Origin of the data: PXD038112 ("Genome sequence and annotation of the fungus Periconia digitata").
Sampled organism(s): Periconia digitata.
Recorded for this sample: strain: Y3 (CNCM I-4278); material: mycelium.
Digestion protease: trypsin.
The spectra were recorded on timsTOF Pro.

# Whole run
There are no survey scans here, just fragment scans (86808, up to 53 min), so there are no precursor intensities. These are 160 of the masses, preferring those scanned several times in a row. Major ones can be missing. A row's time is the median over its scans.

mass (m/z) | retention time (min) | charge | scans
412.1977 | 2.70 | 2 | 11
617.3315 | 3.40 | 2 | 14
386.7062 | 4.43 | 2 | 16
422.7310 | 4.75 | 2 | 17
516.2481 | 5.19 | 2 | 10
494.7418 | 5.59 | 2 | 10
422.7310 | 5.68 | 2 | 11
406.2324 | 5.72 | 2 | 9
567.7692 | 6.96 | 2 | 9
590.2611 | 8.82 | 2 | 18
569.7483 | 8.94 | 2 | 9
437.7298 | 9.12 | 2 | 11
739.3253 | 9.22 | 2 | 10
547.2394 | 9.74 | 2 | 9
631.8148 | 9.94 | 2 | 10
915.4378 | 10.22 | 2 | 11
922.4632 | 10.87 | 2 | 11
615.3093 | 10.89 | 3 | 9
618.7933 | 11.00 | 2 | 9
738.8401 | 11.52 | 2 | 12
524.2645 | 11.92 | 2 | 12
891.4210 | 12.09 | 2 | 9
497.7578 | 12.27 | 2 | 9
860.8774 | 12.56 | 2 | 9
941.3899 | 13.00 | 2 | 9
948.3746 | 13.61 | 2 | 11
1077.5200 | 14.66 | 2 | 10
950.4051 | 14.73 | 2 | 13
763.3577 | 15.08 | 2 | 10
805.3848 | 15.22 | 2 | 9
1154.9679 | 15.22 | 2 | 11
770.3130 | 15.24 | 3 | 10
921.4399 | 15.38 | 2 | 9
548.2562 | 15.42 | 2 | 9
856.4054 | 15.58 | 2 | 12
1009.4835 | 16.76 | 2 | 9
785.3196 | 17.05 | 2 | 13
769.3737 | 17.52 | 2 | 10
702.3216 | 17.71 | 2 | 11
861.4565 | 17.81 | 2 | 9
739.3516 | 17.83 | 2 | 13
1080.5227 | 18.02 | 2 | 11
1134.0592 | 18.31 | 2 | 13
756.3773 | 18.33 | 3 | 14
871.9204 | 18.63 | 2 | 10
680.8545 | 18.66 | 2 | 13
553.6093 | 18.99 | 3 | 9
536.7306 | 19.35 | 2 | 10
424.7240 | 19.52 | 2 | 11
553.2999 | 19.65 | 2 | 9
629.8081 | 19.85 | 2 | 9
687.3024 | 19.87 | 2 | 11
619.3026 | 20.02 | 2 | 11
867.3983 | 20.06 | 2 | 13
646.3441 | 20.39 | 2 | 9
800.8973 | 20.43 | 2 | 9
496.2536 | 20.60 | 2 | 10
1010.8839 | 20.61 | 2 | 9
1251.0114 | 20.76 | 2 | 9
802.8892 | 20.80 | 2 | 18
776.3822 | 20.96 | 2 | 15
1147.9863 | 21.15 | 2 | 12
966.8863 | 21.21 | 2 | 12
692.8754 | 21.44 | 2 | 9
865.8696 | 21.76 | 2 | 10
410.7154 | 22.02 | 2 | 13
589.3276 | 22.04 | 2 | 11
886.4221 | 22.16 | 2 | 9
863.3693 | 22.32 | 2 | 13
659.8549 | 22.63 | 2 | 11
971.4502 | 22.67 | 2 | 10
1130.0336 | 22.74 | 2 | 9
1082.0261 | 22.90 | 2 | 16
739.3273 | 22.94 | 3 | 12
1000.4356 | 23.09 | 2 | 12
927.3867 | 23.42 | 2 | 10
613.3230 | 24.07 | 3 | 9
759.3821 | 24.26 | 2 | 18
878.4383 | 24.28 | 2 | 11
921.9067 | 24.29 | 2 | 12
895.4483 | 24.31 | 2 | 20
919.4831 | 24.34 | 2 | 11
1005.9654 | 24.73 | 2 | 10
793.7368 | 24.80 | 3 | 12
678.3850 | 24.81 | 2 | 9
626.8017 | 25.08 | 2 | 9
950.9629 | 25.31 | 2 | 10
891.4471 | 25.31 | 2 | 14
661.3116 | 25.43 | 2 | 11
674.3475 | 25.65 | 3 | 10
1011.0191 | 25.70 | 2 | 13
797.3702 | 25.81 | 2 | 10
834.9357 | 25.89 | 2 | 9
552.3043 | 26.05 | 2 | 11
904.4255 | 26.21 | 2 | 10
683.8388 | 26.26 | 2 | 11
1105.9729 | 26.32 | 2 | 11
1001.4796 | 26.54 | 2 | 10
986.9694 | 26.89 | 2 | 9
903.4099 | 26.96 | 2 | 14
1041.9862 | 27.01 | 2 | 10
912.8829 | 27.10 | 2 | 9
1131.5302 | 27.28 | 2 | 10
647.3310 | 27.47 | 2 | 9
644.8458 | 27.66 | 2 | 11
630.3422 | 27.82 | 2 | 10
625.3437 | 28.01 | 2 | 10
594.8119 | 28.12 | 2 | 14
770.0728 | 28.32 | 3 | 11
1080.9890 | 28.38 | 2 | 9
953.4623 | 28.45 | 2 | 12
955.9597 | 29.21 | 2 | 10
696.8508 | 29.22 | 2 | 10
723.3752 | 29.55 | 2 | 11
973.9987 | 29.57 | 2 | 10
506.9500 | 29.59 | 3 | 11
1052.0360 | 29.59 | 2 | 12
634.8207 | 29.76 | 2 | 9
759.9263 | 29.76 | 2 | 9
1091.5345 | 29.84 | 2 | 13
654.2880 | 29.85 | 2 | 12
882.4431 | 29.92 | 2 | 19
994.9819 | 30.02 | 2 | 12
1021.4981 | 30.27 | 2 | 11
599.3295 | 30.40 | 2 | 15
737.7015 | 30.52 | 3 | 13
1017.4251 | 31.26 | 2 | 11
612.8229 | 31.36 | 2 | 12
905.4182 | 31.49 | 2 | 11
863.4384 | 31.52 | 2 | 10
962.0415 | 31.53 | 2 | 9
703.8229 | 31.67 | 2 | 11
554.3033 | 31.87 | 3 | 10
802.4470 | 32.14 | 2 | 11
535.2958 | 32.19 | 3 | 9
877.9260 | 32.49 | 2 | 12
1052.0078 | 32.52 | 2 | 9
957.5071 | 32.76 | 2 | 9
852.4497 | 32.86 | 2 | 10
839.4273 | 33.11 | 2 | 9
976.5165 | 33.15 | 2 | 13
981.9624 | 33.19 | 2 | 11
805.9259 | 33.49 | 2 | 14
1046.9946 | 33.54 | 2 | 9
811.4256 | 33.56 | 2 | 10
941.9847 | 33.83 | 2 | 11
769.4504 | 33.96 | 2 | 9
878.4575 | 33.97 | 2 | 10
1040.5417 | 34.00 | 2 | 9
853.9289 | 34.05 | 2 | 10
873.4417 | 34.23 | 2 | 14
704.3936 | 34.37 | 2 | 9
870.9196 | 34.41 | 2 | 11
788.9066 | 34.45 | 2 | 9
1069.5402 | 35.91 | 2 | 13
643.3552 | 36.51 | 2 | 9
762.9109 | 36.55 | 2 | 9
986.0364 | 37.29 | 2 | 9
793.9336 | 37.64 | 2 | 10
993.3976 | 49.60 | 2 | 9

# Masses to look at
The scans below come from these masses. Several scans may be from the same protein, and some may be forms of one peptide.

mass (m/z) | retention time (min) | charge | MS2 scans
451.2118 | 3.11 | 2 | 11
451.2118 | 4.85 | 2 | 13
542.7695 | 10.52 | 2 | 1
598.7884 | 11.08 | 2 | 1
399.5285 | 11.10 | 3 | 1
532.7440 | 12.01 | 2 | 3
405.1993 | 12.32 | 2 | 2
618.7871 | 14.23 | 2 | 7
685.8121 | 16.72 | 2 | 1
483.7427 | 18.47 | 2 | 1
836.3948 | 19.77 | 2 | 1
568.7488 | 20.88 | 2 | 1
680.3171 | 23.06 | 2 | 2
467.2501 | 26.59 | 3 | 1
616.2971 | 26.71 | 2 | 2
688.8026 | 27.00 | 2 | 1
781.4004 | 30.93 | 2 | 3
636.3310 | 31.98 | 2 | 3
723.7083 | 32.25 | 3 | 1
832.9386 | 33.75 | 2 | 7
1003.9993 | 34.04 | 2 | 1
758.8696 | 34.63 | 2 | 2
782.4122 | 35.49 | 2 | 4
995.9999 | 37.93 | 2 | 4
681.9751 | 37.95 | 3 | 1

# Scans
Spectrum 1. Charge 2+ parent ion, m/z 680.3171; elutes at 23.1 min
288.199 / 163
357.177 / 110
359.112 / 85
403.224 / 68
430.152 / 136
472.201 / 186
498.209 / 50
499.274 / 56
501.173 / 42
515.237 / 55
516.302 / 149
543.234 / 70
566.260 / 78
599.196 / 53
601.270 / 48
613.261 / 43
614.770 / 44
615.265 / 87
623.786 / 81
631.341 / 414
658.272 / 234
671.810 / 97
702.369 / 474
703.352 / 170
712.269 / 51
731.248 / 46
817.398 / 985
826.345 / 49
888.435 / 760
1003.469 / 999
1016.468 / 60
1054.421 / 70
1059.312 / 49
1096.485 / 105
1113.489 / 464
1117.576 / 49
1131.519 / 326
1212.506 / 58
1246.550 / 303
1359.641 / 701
Annotation: 288.199: y2, 403.224: y3, 516.302: y4, 631.341: y5, 702.369: y6, 817.398: y7, 888.435: y8, 1003.469: y9, 1131.519: y10, 566.260: y10(2+), 1246.550: y11, 623.786: y11(2+), 357.177: b3, 472.201: b4, 543.234: b5, 658.272: b6, 499.274: y4-17, 1113.489: y10-18, 614.770: y11-18(2+), 615.265: y11-17(2+), 712.269: b7-17, 1054.421: b10-18, 671.810: precursor-17(2+), 430.152: DQDA internal
Leading candidate: IDQDADADLDIR
Confidence: confident

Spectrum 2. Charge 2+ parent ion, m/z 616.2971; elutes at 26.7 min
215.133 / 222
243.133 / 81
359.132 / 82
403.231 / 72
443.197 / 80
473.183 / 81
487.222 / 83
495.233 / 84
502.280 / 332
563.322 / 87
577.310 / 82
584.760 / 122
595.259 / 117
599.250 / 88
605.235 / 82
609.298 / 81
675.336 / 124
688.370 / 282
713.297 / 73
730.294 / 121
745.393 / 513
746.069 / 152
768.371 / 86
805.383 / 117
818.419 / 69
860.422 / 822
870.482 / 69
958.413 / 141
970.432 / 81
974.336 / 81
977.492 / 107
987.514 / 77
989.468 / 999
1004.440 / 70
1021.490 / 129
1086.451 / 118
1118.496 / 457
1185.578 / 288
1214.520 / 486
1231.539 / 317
Annotation: 403.231: y3, 688.370: y5, 745.393: y6, 860.422: y7, 989.468: y8, 495.233: y8(2+), 1118.496: y9, 243.133: b2, 730.294: b6, 958.413: b8, 359.132: DGW internal
Leading candidate: LEEDGWVEVR
Confidence: confident

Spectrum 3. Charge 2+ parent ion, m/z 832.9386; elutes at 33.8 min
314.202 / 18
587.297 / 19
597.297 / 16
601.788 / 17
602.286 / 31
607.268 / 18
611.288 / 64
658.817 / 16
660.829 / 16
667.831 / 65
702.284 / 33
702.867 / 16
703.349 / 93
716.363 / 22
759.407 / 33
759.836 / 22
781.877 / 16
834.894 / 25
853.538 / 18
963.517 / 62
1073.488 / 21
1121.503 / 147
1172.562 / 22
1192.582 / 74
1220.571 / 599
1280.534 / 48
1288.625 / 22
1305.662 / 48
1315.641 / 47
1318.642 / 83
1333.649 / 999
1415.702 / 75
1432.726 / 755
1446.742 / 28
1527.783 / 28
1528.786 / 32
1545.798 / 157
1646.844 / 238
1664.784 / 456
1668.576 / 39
Annotation: 702.867: y13(2+), 1121.503: b10, 1220.571: b11, 1333.649: b12, 1432.726: b13, 1545.798: b14, 314.202: y3-18, 601.788: b11-18(2+), 602.286: b11-17(2+), 1315.641: b12-18, 658.817: b12-17(2+), 1415.702: b13-17, 1527.783: b14-18, 1528.786: b14-17, 1192.582: a11, 1305.662: a12
Leading candidate: LFTDEGKDTNVIVLT
Confidence: fairly confident

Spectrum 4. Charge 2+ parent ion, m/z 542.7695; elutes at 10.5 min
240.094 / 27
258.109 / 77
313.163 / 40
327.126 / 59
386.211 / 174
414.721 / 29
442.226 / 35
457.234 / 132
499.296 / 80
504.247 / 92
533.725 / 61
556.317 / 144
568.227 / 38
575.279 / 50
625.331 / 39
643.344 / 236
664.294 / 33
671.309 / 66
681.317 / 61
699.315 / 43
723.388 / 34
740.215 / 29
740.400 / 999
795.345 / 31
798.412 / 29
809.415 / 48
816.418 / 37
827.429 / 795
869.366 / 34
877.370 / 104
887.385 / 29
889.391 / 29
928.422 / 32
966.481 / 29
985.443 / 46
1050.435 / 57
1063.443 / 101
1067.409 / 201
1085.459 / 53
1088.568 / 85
Annotation: 386.211: y3, 499.296: y4, 556.317: y5, 643.344: y6, 740.400: y7, 827.429: y8, 258.109: b2, 699.315: b7, 625.331: y6-18, 809.415: y8-18, 240.094: b2-18, 327.126: b3-18, 568.227: b6-18, 681.317: b7-18
Leading candidate: EQSPSGLPNR
Confidence: confident

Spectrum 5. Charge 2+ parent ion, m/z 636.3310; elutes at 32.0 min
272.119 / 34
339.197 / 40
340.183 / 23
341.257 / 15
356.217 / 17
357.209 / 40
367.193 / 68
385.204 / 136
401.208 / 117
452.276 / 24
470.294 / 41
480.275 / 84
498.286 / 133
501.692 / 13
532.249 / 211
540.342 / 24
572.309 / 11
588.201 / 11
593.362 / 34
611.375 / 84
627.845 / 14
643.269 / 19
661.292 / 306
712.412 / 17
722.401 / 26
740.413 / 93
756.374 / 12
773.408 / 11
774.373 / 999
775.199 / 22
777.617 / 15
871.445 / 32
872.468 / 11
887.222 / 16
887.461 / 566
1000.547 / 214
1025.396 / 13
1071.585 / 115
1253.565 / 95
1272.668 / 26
Annotation: 401.208: y3, 532.249: y4, 661.292: y5, 774.373: y6, 887.461: y7, 1000.547: y8, 1071.585: y9, 272.119: b3, 385.204: b4, 498.286: b5, 611.375: b6, 740.413: b7, 871.445: b8, 643.269: y5-18, 756.374: y6-18, 367.193: b4-18, 480.275: b5-18, 593.362: b6-18, 722.401: b7-18, 357.209: a4, 470.294: a5, 712.412: a7, 356.217: ILE internal
Leading candidate: EAALILEMPER
Confidence: confident

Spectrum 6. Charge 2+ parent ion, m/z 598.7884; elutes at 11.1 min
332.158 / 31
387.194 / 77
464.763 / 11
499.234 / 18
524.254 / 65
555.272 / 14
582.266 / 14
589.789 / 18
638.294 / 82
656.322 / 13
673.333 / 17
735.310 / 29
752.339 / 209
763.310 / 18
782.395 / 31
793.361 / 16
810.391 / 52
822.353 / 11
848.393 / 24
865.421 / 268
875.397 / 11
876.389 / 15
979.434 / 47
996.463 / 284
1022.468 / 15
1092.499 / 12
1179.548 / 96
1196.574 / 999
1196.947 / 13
Annotation: 387.194: y3, 524.254: y4, 638.294: y5, 752.339: y6, 865.421: y7, 996.463: y8, 555.272: y9(2+), 332.158: b3, 673.333: b6, 810.391: b7, 1022.468: b9, 735.310: y6-17, 848.393: y7-17, 979.434: y8-17, 1092.499: y9-17, 793.361: b7-17, 782.395: a7, 589.789: precursor-18(2+), 1196.574: precursor
Leading candidate: SLMLNNHPDR
Confidence: confident

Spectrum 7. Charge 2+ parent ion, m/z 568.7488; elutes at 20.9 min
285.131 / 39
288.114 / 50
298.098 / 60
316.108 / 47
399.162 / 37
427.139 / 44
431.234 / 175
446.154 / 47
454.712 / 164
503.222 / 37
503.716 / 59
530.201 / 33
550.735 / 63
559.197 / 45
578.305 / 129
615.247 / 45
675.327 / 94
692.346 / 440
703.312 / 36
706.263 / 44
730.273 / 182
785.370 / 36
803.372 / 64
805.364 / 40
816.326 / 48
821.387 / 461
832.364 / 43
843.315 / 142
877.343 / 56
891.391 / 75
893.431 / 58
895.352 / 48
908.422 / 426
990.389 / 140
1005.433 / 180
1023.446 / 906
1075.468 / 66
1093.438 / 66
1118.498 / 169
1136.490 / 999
Annotation: 431.234: y3, 578.305: y4, 692.346: y5, 821.387: y6, 908.422: y7, 454.712: y7(2+), 1023.446: y8, 316.108: b3, 559.197: b5, 706.263: b6, 843.315: b7, 990.389: b8, 675.327: y5-17, 803.372: y6-18, 891.391: y7-17, 1005.433: y8-18, 503.222: y8-18(2+), 503.716: y8-17(2+), 298.098: b3-18, 427.139: b4-18, 288.114: a3, 1136.490: precursor, 285.131: FH internal
Leading candidate: [Acetyl]-ADSENFHFK
Confidence: confident

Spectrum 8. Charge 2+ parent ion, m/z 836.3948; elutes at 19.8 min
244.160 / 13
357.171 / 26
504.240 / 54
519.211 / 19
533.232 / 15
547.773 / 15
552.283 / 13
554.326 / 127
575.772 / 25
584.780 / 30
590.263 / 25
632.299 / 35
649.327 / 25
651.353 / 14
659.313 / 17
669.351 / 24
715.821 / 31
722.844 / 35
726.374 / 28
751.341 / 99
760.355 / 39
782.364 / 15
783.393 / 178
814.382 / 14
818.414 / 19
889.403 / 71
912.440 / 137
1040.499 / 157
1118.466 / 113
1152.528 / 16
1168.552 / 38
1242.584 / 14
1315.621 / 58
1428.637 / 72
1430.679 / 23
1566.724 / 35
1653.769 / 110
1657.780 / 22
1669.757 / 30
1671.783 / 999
Annotation: 244.160: y2, 554.326: y5, 669.351: y6, 726.374: y7, 783.393: y8, 912.440: y9, 1040.499: y10, 1168.552: y11, 584.780: y11(2+), 1315.621: y12, 715.821: y13(2+), 751.341: y14(2+), 357.171: b4, 504.240: b5, 632.299: b6, 760.355: b7, 889.403: b8, 1118.466: b11, 1428.637: b14, 651.353: y6-18, 575.772: y11-18(2+), 1671.783: precursor, 533.232: FQQE internal
Leading candidate: AVADFQQEGGDPNVPK
Confidence: confident

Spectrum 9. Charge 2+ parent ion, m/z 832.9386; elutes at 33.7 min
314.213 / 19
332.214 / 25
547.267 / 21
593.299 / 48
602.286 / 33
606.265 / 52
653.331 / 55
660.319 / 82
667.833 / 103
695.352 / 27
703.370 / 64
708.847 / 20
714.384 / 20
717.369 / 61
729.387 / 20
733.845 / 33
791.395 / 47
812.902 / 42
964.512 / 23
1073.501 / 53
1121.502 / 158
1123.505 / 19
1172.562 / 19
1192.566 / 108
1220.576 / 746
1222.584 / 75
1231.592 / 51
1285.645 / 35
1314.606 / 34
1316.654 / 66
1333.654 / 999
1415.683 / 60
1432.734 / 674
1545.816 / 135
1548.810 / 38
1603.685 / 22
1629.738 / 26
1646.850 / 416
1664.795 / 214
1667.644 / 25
The same precursor as scan 3 and at about the same time. Recurring here: that scan's b10, b11, b12, b13 and b14.
Annotation: 332.214: y3, 606.265: b5, 791.395: b7, 1121.502: b10, 1220.576: b11, 1333.654: b12, 1432.734: b13, 1545.816: b14, 314.213: y3-18, 1285.645: y12-18, 602.286: b11-17(2+), 1316.654: b12-17, 1415.683: b13-17
Leading candidate: LFTDEGKDTNVIVLT
Confidence: confident

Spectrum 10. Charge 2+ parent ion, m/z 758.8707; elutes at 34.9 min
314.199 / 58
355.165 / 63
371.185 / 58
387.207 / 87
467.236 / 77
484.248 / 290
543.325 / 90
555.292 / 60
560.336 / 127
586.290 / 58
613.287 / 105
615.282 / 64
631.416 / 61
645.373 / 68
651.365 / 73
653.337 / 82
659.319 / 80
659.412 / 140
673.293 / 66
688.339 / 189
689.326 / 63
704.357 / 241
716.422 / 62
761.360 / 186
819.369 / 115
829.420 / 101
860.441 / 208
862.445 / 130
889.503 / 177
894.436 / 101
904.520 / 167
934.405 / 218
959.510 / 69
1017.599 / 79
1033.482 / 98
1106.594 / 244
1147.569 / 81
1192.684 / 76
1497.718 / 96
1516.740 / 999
Annotation: 484.248: y4, 688.339: y6, 819.369: y7, 934.405: y8, 371.185: b4, 829.420: b8, 1033.482: b10, 1516.740: precursor
Leading candidate: AVAELVDMGFPPDR
Confidence: fairly confident

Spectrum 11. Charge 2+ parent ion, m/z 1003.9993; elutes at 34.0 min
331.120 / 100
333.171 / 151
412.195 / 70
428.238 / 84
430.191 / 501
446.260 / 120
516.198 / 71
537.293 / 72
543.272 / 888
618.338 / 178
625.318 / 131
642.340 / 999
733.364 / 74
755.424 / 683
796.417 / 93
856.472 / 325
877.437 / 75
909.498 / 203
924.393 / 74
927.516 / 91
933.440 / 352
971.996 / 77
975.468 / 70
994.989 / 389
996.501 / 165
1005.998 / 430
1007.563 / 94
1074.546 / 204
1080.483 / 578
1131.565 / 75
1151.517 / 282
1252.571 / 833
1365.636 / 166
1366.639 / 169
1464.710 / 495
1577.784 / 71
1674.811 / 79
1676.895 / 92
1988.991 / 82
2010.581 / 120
Annotation: 333.171: y3, 446.260: y4, 618.338: y6, 933.440: y9, 1080.483: y10, 1151.517: y11, 1252.571: y12, 1365.636: y13, 1464.710: y14, 1577.784: y15, 1676.895: y16, 331.120: b3, 430.191: b4, 543.272: b5, 642.340: b6, 755.424: b7, 856.472: b8, 927.516: b9, 1074.546: b10, 1131.565: b11, 1674.811: b16, 625.318: b6-17, 909.498: b9-18, 971.996: precursor-64(2+), 994.989: precursor-18(2+), 1366.639: y13+i
Leading candidate: DTNVIVLTAM[Oxidation]GEETAIDAK
Confidence: confident

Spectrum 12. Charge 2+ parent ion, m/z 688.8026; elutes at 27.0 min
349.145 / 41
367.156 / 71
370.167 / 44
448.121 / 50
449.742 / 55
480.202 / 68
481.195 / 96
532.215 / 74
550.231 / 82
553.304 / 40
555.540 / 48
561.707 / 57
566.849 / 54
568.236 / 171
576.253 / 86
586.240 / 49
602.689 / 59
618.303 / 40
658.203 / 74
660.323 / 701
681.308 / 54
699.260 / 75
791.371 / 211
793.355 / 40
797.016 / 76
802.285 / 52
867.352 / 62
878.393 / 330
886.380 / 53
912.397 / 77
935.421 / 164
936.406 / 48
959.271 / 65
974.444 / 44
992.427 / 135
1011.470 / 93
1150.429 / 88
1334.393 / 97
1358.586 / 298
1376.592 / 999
Annotation: 660.323: y5, 791.371: y6, 878.393: y7, 935.421: y8, 992.427: y9, 586.240: b7, 974.444: y9-18, 367.156: b4-18, 481.195: b6-18, 568.236: b7-18, 699.260: b8-18, 867.352: b10-18, 1376.592: precursor, 370.167: PSAGG internal
Leading candidate: EPSAGGSMPAWMR
Confidence: fairly confident

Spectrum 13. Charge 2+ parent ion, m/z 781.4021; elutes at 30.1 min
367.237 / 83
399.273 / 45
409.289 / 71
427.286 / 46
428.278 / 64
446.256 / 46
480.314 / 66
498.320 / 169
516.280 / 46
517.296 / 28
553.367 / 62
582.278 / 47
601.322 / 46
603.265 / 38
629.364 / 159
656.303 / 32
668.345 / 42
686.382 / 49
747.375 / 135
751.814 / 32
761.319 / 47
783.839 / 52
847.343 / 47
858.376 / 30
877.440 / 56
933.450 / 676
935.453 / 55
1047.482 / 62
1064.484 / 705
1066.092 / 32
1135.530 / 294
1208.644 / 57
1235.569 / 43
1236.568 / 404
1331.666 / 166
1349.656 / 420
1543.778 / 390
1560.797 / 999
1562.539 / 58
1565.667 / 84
Relative to scan 11, the neutral mass is about 445.19 Da lighter. Shared peaks include scan 11's y4 and y9. Moved by the same mass: scan 11's b10 to 629.364 (b6 here), b11 to 686.382 (b7 here).
Annotation: 446.256: y4, 517.296: y5, 747.375: y7, 933.450: y9, 1064.484: y10, 1135.530: y11, 1236.568: y12, 1349.656: y13, 427.286: b4, 498.320: b5, 629.364: b6, 686.382: b7, 601.322: y6-17, 1047.482: y10-17, 1331.666: y13-18, 409.289: b4-18, 480.314: b5-18
Leading candidate: IVLTAMGEETAIDAK
Confidence: confident

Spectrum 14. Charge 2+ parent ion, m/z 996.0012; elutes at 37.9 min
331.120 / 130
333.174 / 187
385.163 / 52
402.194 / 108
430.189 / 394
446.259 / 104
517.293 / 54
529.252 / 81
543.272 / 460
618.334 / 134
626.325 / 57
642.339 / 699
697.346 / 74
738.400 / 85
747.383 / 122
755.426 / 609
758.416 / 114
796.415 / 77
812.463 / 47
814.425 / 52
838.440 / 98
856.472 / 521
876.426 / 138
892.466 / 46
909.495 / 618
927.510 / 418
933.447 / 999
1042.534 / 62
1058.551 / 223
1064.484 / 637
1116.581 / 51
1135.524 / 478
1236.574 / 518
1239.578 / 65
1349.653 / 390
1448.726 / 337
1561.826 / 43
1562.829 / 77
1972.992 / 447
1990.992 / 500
Against scan 11, this peptide measures about 16.00 Da lighter. Recurring here: that scan's b6, b7, b8, b9, y3, y4, y6 and y9. Shifted by that mass: scan 11's b10 to 1058.551, y10 to 1064.484, y11 to 1135.524, y12 to 1236.574, y13 to 1349.653.
Annotation: 333.174: y3, 446.259: y4, 517.293: y5, 618.334: y6, 747.383: y7, 876.426: y8, 933.447: y9, 1064.484: y10, 1135.524: y11, 1236.574: y12, 1349.653: y13, 1448.726: y14, 331.120: b3, 430.189: b4, 543.272: b5, 642.339: b6, 755.426: b7, 856.472: b8, 927.510: b9, 1058.551: b10, 738.400: b7-17, 909.495: b9-18, 402.194: a4, 1990.992: precursor
Leading candidate: DTNVIVLTAMGEETAIDAK
Confidence: confident

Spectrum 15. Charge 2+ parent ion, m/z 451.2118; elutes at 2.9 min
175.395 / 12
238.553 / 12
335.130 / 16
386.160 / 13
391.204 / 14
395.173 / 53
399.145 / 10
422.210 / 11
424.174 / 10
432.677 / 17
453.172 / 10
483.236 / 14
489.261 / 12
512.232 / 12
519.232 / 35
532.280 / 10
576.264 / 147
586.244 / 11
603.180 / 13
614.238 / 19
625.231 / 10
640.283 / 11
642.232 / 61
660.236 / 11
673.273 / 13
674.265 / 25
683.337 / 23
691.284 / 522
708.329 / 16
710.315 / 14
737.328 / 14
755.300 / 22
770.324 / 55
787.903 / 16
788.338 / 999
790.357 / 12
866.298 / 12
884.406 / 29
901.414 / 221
Annotation: 519.232: y5, 576.264: y6, 691.284: y7, 788.338: y8, 512.232: b5, 640.283: b7, 673.273: y7-18, 674.265: y7-17, 770.324: y8-18, 386.160: y8-17(2+), 901.414: precursor, 399.145: PDGE internal
Leading candidate: LPDGEAGDK
Confidence: confident

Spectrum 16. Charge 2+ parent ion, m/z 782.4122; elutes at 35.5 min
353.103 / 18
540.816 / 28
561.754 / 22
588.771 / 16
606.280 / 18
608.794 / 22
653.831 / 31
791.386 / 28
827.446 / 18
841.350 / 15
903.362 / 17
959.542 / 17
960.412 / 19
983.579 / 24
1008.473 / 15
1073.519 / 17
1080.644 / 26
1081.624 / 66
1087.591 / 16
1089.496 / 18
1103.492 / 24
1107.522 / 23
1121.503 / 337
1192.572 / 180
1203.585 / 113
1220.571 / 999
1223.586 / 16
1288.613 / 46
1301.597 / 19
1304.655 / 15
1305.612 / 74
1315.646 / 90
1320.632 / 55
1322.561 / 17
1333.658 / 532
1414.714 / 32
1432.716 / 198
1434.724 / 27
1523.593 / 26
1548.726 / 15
Relative to scan 3, this peptide measures about 101.05 Da lighter. Recurring here: that scan's b10, b11, b12 and b13.
Annotation: 1087.591: y10, 606.280: b5, 791.386: b7, 1121.503: b10, 1220.571: b11, 1333.658: b12, 1432.716: b13, 1103.492: b10-18, 1315.646: b12-18, 1414.714: b13-18, 1192.572: a11
Leading candidate: LFTDEGKDTNVIVL
Confidence: confident

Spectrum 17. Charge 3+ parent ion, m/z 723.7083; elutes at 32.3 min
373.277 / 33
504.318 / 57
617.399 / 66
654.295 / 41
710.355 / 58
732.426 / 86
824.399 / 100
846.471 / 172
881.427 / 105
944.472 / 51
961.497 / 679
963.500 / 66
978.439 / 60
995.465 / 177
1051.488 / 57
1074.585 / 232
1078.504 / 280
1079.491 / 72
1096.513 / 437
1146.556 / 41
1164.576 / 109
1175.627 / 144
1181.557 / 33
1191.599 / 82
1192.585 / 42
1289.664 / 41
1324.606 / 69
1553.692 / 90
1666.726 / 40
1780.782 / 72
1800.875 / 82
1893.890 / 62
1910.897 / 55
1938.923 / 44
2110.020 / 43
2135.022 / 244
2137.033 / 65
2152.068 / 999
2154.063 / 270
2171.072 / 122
Annotation: no assignments
Leading candidate: no confident match

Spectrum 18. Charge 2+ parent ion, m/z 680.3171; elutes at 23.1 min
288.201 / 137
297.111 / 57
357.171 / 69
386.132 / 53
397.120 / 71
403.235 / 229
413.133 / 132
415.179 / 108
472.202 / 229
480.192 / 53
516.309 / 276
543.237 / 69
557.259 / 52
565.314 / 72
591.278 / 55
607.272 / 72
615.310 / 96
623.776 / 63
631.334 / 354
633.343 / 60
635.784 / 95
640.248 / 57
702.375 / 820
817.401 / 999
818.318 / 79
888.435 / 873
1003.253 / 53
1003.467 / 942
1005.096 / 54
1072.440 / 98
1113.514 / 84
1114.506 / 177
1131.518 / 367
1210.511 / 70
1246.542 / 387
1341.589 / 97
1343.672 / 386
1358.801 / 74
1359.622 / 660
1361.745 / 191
The same precursor as scan 1 and at about the same time. Shared peaks include scan 1's y5, y6, y7, y8, y9, y10, y11 and y11(2+).
Annotation: 288.201: y2, 403.235: y3, 516.309: y4, 631.334: y5, 702.375: y6, 817.401: y7, 888.435: y8, 1003.467: y9, 1131.518: y10, 1246.542: y11, 623.776: y11(2+), 357.171: b3, 472.202: b4, 543.237: b5, 1072.440: b10, 1113.514: y10-18, 1114.506: y10-17, 557.259: y10-18(2+), 640.248: b6-18, 1359.622: precursor, 415.179: DADL internal
Leading candidate: IDQDADADLDIR
Confidence: confident

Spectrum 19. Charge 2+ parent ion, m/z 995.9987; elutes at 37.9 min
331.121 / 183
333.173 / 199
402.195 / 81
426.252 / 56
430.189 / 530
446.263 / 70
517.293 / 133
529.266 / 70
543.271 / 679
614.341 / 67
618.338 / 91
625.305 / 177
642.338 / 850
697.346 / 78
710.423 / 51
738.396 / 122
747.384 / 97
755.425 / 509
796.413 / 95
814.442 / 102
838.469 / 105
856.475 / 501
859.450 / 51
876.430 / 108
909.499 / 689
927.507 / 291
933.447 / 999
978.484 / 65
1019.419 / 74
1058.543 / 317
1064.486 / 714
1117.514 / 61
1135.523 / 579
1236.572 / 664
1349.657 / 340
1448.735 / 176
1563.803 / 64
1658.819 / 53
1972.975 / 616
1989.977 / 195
The same precursor as scan 14 and at about the same time. The peaks in common include that scan's y7, y8, y9, y10, y11, y12, y13 and y14.
Annotation: 333.173: y3, 446.263: y4, 517.293: y5, 618.338: y6, 747.384: y7, 876.430: y8, 933.447: y9, 1064.486: y10, 1135.523: y11, 1236.572: y12, 1349.657: y13, 1448.735: y14, 331.121: b3, 430.189: b4, 543.271: b5, 642.338: b6, 755.425: b7, 856.475: b8, 927.507: b9, 1058.543: b10, 1658.819: b16, 1117.514: y11-18, 625.305: b6-17, 738.396: b7-17, 838.469: b8-18, 909.499: b9-18, 402.195: a4
Leading candidate: DTNVIVLTAMGEETAIDAK
Confidence: confident

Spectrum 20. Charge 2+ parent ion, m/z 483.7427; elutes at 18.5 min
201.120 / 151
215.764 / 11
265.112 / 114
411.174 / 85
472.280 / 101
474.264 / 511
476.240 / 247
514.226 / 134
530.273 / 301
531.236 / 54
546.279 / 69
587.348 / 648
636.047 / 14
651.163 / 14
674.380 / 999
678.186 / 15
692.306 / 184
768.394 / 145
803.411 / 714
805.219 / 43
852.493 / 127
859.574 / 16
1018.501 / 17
Annotation: 474.264: y4, 587.348: y5, 674.380: y6, 803.411: y7
Leading candidate: YESLEGLR
Confidence: confident

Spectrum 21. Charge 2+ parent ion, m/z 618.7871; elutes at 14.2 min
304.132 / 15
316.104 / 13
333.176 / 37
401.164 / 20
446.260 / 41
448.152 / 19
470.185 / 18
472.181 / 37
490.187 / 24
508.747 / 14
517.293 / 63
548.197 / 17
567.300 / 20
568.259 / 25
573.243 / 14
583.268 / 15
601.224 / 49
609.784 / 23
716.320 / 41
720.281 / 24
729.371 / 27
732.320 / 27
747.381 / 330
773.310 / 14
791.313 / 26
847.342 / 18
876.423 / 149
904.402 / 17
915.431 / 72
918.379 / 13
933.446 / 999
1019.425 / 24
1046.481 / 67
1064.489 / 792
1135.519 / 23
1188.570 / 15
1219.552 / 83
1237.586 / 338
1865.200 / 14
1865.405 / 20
Compared with scan 13, this peptide measures about 325.23 Da lighter. Shared peaks include scan 13's y4, y5, y7, y9, y10 and y11. Moved by the same mass: scan 13's b6 to 304.132 (b3 here).
Annotation: 333.176: y3, 446.260: y4, 517.293: y5, 747.381: y7, 876.423: y8, 933.446: y9, 1064.489: y10, 1135.519: y11, 568.259: y11(2+), 304.132: b3, 490.187: b5, 720.281: b7, 791.313: b8, 904.402: b9, 1019.425: b10, 729.371: y7-18, 915.431: y9-18, 1046.481: y10-18, 472.181: b5-18, 601.224: b6-18, 773.310: b8-18, 609.784: precursor-18(2+)
Leading candidate: TAMGEETAIDAK
Confidence: confident

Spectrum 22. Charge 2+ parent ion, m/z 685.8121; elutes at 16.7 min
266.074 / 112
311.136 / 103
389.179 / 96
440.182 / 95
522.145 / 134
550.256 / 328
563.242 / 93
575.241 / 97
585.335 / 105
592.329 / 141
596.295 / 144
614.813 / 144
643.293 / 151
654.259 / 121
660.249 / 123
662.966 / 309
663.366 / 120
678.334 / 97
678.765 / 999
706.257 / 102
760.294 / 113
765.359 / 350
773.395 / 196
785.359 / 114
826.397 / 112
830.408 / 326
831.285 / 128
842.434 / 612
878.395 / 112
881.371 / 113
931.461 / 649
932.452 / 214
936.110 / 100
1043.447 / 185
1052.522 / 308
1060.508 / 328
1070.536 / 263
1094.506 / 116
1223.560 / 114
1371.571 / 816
Annotation: 773.395: y7, 830.408: y8, 931.461: y9, 1060.508: y10, 1223.560: y11, 311.136: b2, 440.182: b3
Leading candidate: FYETGGDLQNAR
Confidence: fairly confident

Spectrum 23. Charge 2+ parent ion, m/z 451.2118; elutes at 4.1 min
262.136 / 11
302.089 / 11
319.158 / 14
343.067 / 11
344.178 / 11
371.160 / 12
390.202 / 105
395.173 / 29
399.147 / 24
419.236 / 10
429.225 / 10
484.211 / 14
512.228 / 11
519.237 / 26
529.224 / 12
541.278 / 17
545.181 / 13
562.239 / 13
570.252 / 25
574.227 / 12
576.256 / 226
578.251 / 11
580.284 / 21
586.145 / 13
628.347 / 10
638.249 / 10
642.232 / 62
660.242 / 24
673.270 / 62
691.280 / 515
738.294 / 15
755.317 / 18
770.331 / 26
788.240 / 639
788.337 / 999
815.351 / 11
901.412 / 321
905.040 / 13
Same precursor as scan 15. Shared peaks include scan 15's b5, y5, y6, y7 and y8.
Annotation: 262.136: y2, 319.158: y3, 390.202: y4, 519.237: y5, 576.256: y6, 691.280: y7, 788.337: y8, 512.228: b5, 755.317: b8, 673.270: y7-18, 770.331: y8-18, 901.412: precursor, 399.147: PDGE internal
Leading candidate: LPDGEAGDK
Confidence: confident

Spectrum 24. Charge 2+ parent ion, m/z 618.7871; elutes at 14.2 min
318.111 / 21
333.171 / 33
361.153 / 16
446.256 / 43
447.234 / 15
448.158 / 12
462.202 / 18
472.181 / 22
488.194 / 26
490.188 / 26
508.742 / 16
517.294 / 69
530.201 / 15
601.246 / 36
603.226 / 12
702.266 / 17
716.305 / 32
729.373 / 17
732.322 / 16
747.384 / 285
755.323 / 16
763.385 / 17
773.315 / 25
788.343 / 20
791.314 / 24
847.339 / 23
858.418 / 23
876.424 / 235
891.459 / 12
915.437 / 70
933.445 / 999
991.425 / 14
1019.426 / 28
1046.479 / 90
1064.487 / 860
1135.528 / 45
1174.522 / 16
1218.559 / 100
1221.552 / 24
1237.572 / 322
Same precursor as scan 21 and at about the same time. Shared peaks include that scan's y3, y4, y5, y7, y8, y9, y10 and y11.
Annotation: 333.171: y3, 446.256: y4, 517.294: y5, 747.384: y7, 876.424: y8, 933.445: y9, 1064.487: y10, 1135.528: y11, 361.153: b4, 490.188: b5, 791.314: b8, 1019.426: b10, 729.373: y7-18, 858.418: y8-18, 915.437: y9-18, 1046.479: y10-18, 472.181: b5-18, 702.266: b7-18, 773.315: b8-18, 318.111: MGE internal
Leading candidate: TAMGEETAIDAK
Confidence: confident

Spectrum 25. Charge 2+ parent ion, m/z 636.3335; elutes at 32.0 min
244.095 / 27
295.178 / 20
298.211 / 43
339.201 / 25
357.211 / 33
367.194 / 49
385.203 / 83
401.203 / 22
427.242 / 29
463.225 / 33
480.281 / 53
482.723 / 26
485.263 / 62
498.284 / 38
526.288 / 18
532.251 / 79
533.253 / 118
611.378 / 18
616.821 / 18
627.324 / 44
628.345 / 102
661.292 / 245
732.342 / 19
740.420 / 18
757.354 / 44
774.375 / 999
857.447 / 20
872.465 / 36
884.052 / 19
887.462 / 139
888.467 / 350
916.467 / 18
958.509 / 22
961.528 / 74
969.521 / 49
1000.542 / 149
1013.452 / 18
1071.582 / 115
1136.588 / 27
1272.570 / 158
Same precursor as scan 5 and at about the same time. Recurring here: scan 5's b6, b7, y4, y5, y6, y7, y8 and y9.
Annotation: 532.251: y4, 661.292: y5, 774.375: y6, 887.462: y7, 1000.542: y8, 1071.582: y9, 385.203: b4, 498.284: b5, 611.378: b6, 740.420: b7, 757.354: y6-17, 367.194: b4-18, 480.281: b5-18, 357.211: a4, 627.324: precursor-18(2+), 298.211: ALI internal
Leading candidate: EAALILEMPER
Confidence: confident

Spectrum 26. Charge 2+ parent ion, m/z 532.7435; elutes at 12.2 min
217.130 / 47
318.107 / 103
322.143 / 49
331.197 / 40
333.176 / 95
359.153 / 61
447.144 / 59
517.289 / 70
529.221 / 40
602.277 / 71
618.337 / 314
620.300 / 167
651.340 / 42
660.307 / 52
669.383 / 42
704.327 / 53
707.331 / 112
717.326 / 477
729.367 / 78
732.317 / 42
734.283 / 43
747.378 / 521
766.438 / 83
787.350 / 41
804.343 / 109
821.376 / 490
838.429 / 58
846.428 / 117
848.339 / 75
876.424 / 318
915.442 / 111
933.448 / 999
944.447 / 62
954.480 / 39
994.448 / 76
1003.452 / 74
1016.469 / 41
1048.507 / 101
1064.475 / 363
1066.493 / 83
Compared with scan 21, this peptide measures about 172.09 Da lighter. Recurring here: that scan's y3, y5, y7, y8 and y9. Shifted by that mass: that scan's b5 to 318.107 (b3 here), b9 to 732.317 (b7 here).
Annotation: 333.176: y3, 517.289: y5, 618.337: y6, 747.378: y7, 876.424: y8, 933.448: y9, 318.107: b3, 447.144: b4, 732.317: b7, 729.367: y7-18, 915.442: y9-18, 1064.475: precursor
Leading candidate: MGEETAIDAK
Confidence: confident

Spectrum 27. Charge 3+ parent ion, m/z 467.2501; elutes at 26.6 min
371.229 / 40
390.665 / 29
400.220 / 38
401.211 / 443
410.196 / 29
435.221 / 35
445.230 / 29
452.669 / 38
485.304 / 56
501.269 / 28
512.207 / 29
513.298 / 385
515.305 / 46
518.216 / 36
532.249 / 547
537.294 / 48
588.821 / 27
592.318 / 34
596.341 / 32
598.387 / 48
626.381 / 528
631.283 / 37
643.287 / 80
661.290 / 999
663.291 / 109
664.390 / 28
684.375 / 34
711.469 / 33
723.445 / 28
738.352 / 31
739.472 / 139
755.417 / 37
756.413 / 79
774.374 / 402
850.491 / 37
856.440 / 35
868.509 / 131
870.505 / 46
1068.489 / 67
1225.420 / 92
Against scan 25, this peptide measures about 128.08 Da heavier. Recurring here: scan 25's y4, y5 and y6. Moved by the same mass: scan 25's b7 to 868.509 (b8 here).
Annotation: 401.211: y3, 532.249: y4, 661.290: y5, 774.374: y6, 513.298: b5, 626.381: b6, 868.509: b8, 643.287: y5-18, 850.491: b8-18, 485.304: a5, 598.387: a6
Leading candidate: KEAALILEMPER
Confidence: confident

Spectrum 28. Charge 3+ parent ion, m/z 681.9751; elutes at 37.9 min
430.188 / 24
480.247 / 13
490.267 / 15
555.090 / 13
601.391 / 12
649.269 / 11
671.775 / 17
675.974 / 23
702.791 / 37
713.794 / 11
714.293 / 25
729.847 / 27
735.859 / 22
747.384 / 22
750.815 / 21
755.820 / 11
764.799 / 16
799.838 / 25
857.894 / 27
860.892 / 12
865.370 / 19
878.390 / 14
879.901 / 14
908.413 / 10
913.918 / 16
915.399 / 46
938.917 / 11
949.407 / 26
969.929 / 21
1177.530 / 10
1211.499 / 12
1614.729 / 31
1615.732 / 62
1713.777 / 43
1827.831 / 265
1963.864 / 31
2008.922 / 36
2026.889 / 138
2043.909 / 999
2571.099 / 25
Annotation: 747.384: y7, 1614.729: y15, 1713.777: y16, 1827.831: y17, 430.188: b4, 675.974: precursor-18(3+), 2043.909: precursor
Leading candidate: DTNVIVLTAMGEETAIDAK + an iron(III) ion in place of three protons (+52.911 Da) (site open)
Confidence: doubtful

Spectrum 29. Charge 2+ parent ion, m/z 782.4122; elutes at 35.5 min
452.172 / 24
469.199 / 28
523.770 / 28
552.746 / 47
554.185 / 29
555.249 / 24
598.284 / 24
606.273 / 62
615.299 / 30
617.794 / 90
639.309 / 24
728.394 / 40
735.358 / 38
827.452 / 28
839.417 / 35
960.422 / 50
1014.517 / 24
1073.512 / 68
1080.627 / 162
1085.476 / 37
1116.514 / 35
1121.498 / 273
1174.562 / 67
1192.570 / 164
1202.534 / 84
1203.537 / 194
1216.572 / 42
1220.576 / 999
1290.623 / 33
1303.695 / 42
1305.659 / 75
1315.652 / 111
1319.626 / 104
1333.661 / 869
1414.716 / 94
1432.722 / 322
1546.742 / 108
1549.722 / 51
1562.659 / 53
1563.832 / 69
Same precursor as scan 16 and at about the same time. The peaks in common include that scan's b5, b10, b11, b12 and b13.
Annotation: 606.273: b5, 1121.498: b10, 1220.576: b11, 1333.661: b12, 1432.722: b13, 552.746: b10-17(2+), 1203.537: b11-17, 1315.652: b12-18, 1414.716: b13-18, 1305.659: a12
Leading candidate: LFTDEGKDTNVIVL
Confidence: leaning

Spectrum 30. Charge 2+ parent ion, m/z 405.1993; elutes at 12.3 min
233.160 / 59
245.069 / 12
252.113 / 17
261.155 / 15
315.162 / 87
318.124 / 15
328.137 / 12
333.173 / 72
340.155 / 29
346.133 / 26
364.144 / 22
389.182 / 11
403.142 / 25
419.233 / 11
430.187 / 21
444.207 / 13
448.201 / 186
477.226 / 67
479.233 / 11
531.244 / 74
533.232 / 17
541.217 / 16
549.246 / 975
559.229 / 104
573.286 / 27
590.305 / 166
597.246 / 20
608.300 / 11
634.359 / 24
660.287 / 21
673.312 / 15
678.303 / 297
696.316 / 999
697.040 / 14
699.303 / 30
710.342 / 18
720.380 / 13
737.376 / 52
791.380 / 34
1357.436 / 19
Annotation: 333.173: y3, 448.201: y4, 549.246: y5, 696.316: y6, 261.155: b2, 477.226: b4, 315.162: y3-18, 430.187: y4-18, 531.244: y5-18, 678.303: y6-18, 340.155: y6-17(2+), 233.160: a2, 346.133: FTD-18 internal, 364.144: FTD internal, 403.142: TDEG internal
Leading candidate: LFTDEGK
Confidence: fairly confident

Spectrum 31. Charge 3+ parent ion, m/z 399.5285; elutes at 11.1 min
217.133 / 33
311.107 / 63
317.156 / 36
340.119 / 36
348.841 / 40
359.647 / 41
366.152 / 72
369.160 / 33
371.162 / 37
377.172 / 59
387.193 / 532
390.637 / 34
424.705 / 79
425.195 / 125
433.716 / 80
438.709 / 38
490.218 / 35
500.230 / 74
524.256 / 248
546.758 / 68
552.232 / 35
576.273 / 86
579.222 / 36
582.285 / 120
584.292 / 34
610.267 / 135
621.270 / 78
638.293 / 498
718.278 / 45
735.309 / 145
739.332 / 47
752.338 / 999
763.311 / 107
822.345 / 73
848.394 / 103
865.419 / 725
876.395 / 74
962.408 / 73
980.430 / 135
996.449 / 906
Same neutral mass as scan 6, in a different charge state and at about the same time. Shared peaks include that scan's y3, y4, y5, y6, y7 and y8.
Annotation: 387.193: y3, 524.256: y4, 638.293: y5, 752.338: y6, 865.419: y7, 996.449: y8, 621.270: y5-17, 735.309: y6-17, 848.394: y7-17, 424.705: y7-17(2+), 490.218: y8-17(2+), 546.758: y9-17(2+)
Leading candidate: SLMLNNHPDR
Confidence: confident

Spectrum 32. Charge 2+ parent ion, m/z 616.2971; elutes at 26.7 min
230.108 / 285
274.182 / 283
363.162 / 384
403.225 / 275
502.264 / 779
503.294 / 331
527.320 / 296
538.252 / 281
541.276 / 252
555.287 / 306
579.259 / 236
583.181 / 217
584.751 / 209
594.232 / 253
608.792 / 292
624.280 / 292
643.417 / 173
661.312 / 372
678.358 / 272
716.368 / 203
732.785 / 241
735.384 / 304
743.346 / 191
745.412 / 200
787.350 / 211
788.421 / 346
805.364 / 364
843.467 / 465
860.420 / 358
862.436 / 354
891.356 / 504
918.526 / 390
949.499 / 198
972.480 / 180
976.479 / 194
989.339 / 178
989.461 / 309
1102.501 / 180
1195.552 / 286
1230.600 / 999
The same precursor as scan 2 and at about the same time. Recurring here: that scan's y3, y7 and y8.
Annotation: 274.182: y2, 403.225: y3, 745.412: y6, 860.420: y7, 989.461: y8
Leading candidate: LEEDGWVEVR
Confidence: fairly confident

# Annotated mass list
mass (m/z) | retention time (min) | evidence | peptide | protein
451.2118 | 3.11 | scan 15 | LPDGEAGDK | Eukaryotic translation initiation factor 5A (A0A9W4UBJ8)
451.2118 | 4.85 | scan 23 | LPDGEAGDK | Eukaryotic translation initiation factor 5A (A0A9W4UBJ8)
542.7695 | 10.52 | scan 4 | EQSPSGLPNR | UBA domain-containing protein (A0A9W4U5Z7)
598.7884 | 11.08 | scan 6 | SLMLNNHPDR | Mitochondrial import inner membrane translocase subunit TIM14 (A0A9W4UC09)
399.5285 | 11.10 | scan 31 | SLMLNNHPDR | Mitochondrial import inner membrane translocase subunit TIM14 (A0A9W4UC09)
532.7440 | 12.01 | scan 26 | MGEETAIDAK | Eukaryotic translation initiation factor 5A (A0A9W4UBJ8)
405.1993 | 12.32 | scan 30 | LFTDEGK | Eukaryotic translation initiation factor 5A (A0A9W4UBJ8)
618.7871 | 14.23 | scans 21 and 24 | TAMGEETAIDAK | Eukaryotic translation initiation factor 5A (A0A9W4UBJ8)
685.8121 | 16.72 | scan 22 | FYETGGDLQNAR | Pre-mRNA-splicing factor SYF1 (A0A9W4UBZ3)
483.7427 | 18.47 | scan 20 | YESLEGLR | DAGKc domain-containing protein (A0A9W4UQE7)
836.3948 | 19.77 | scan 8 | AVADFQQEGGDPNVPK | UBA domain-containing protein (A0A9W4U5Z7)
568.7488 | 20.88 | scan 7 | [Acetyl]-ADSENFHFK | DAGKc domain-containing protein (A0A9W4UQE7)
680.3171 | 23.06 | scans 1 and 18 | IDQDADADLDIR | Pre-mRNA-splicing factor SYF1 (A0A9W4UBZ3)
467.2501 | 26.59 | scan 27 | KEAALILEMPER | Mitochondrial import inner membrane translocase subunit TIM14 (A0A9W4UC09)
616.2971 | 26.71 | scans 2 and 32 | LEEDGWVEVR | DAGKc domain-containing protein (A0A9W4UQE7)
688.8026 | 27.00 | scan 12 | EPSAGGSMPAWMR | UBA domain-containing protein (A0A9W4U5Z7)
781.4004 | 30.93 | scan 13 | IVLTAMGEETAIDAK | Eukaryotic translation initiation factor 5A (A0A9W4UBJ8)
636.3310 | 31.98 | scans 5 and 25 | EAALILEMPER | Mitochondrial import inner membrane translocase subunit TIM14 (A0A9W4UC09)
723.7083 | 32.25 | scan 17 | unknown | -
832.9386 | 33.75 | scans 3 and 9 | LFTDEGKDTNVIVLT | Eukaryotic translation initiation factor 5A (A0A9W4UBJ8)
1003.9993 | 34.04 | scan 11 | DTNVIVLTAM[Oxidation]GEETAIDAK | Eukaryotic translation initiation factor 5A (A0A9W4UBJ8)
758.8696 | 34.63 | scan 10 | AVAELVDMGFPPDR | UBA domain-containing protein (A0A9W4U5Z7)
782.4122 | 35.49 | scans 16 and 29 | LFTDEGKDTNVIVL | Eukaryotic translation initiation factor 5A (A0A9W4UBJ8)
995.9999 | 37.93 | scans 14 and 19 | DTNVIVLTAMGEETAIDAK | Eukaryotic translation initiation factor 5A (A0A9W4UBJ8)
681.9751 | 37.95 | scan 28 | DTNVIVLTAMGEETAIDAK with an iron(III) ion in place of three protons (+52.911 Da) (unlocalised) (only a guess) | Eukaryotic translation initiation factor 5A (A0A9W4UBJ8), if the peptide is right

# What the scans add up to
- Scans 1, 18 and 22: 2 peptides of Pre-mRNA-splicing factor SYF1 (PDIGIT_LOCUS5574, A0A9W4UBZ3). These scans cover residues 343-354 and 428-439 of its 839 residues.
- Scans 2, 7, 20 and 32: 3 peptides of DAGKc domain-containing protein (PDIGIT_LOCUS13587, A0A9W4UQE7). These scans cover residues 2-10, 378-385 and 409-418 of its 430 residues.
- Scans 3, 9, 11, 13, 14, 15, 16, 19, 21, 23, 24, 26 and 30: 8 peptides of Eukaryotic translation initiation factor 5A (PDIGIT_LOCUS4281, A0A9W4UBJ8). These scans cover residues 119-127 and 131-156 of its 162 residues. Scans 28 and 29 may belong here too.
- Scans 4, 8, 10 and 12: 4 peptides of UBA domain-containing protein (PDIGIT_LOCUS2675, A0A9W4U5Z7). These scans cover residues 312-325, 390-402, 453-468 and 532-541 of its 963 residues.
- Scans 5, 6, 25, 27 and 31: 3 peptides of Mitochondrial import inner membrane translocase subunit TIM14 (PDIGIT_LOCUS6186, A0A9W4UC09). These scans cover residues 50-61 and 74-83 of its 105 residues.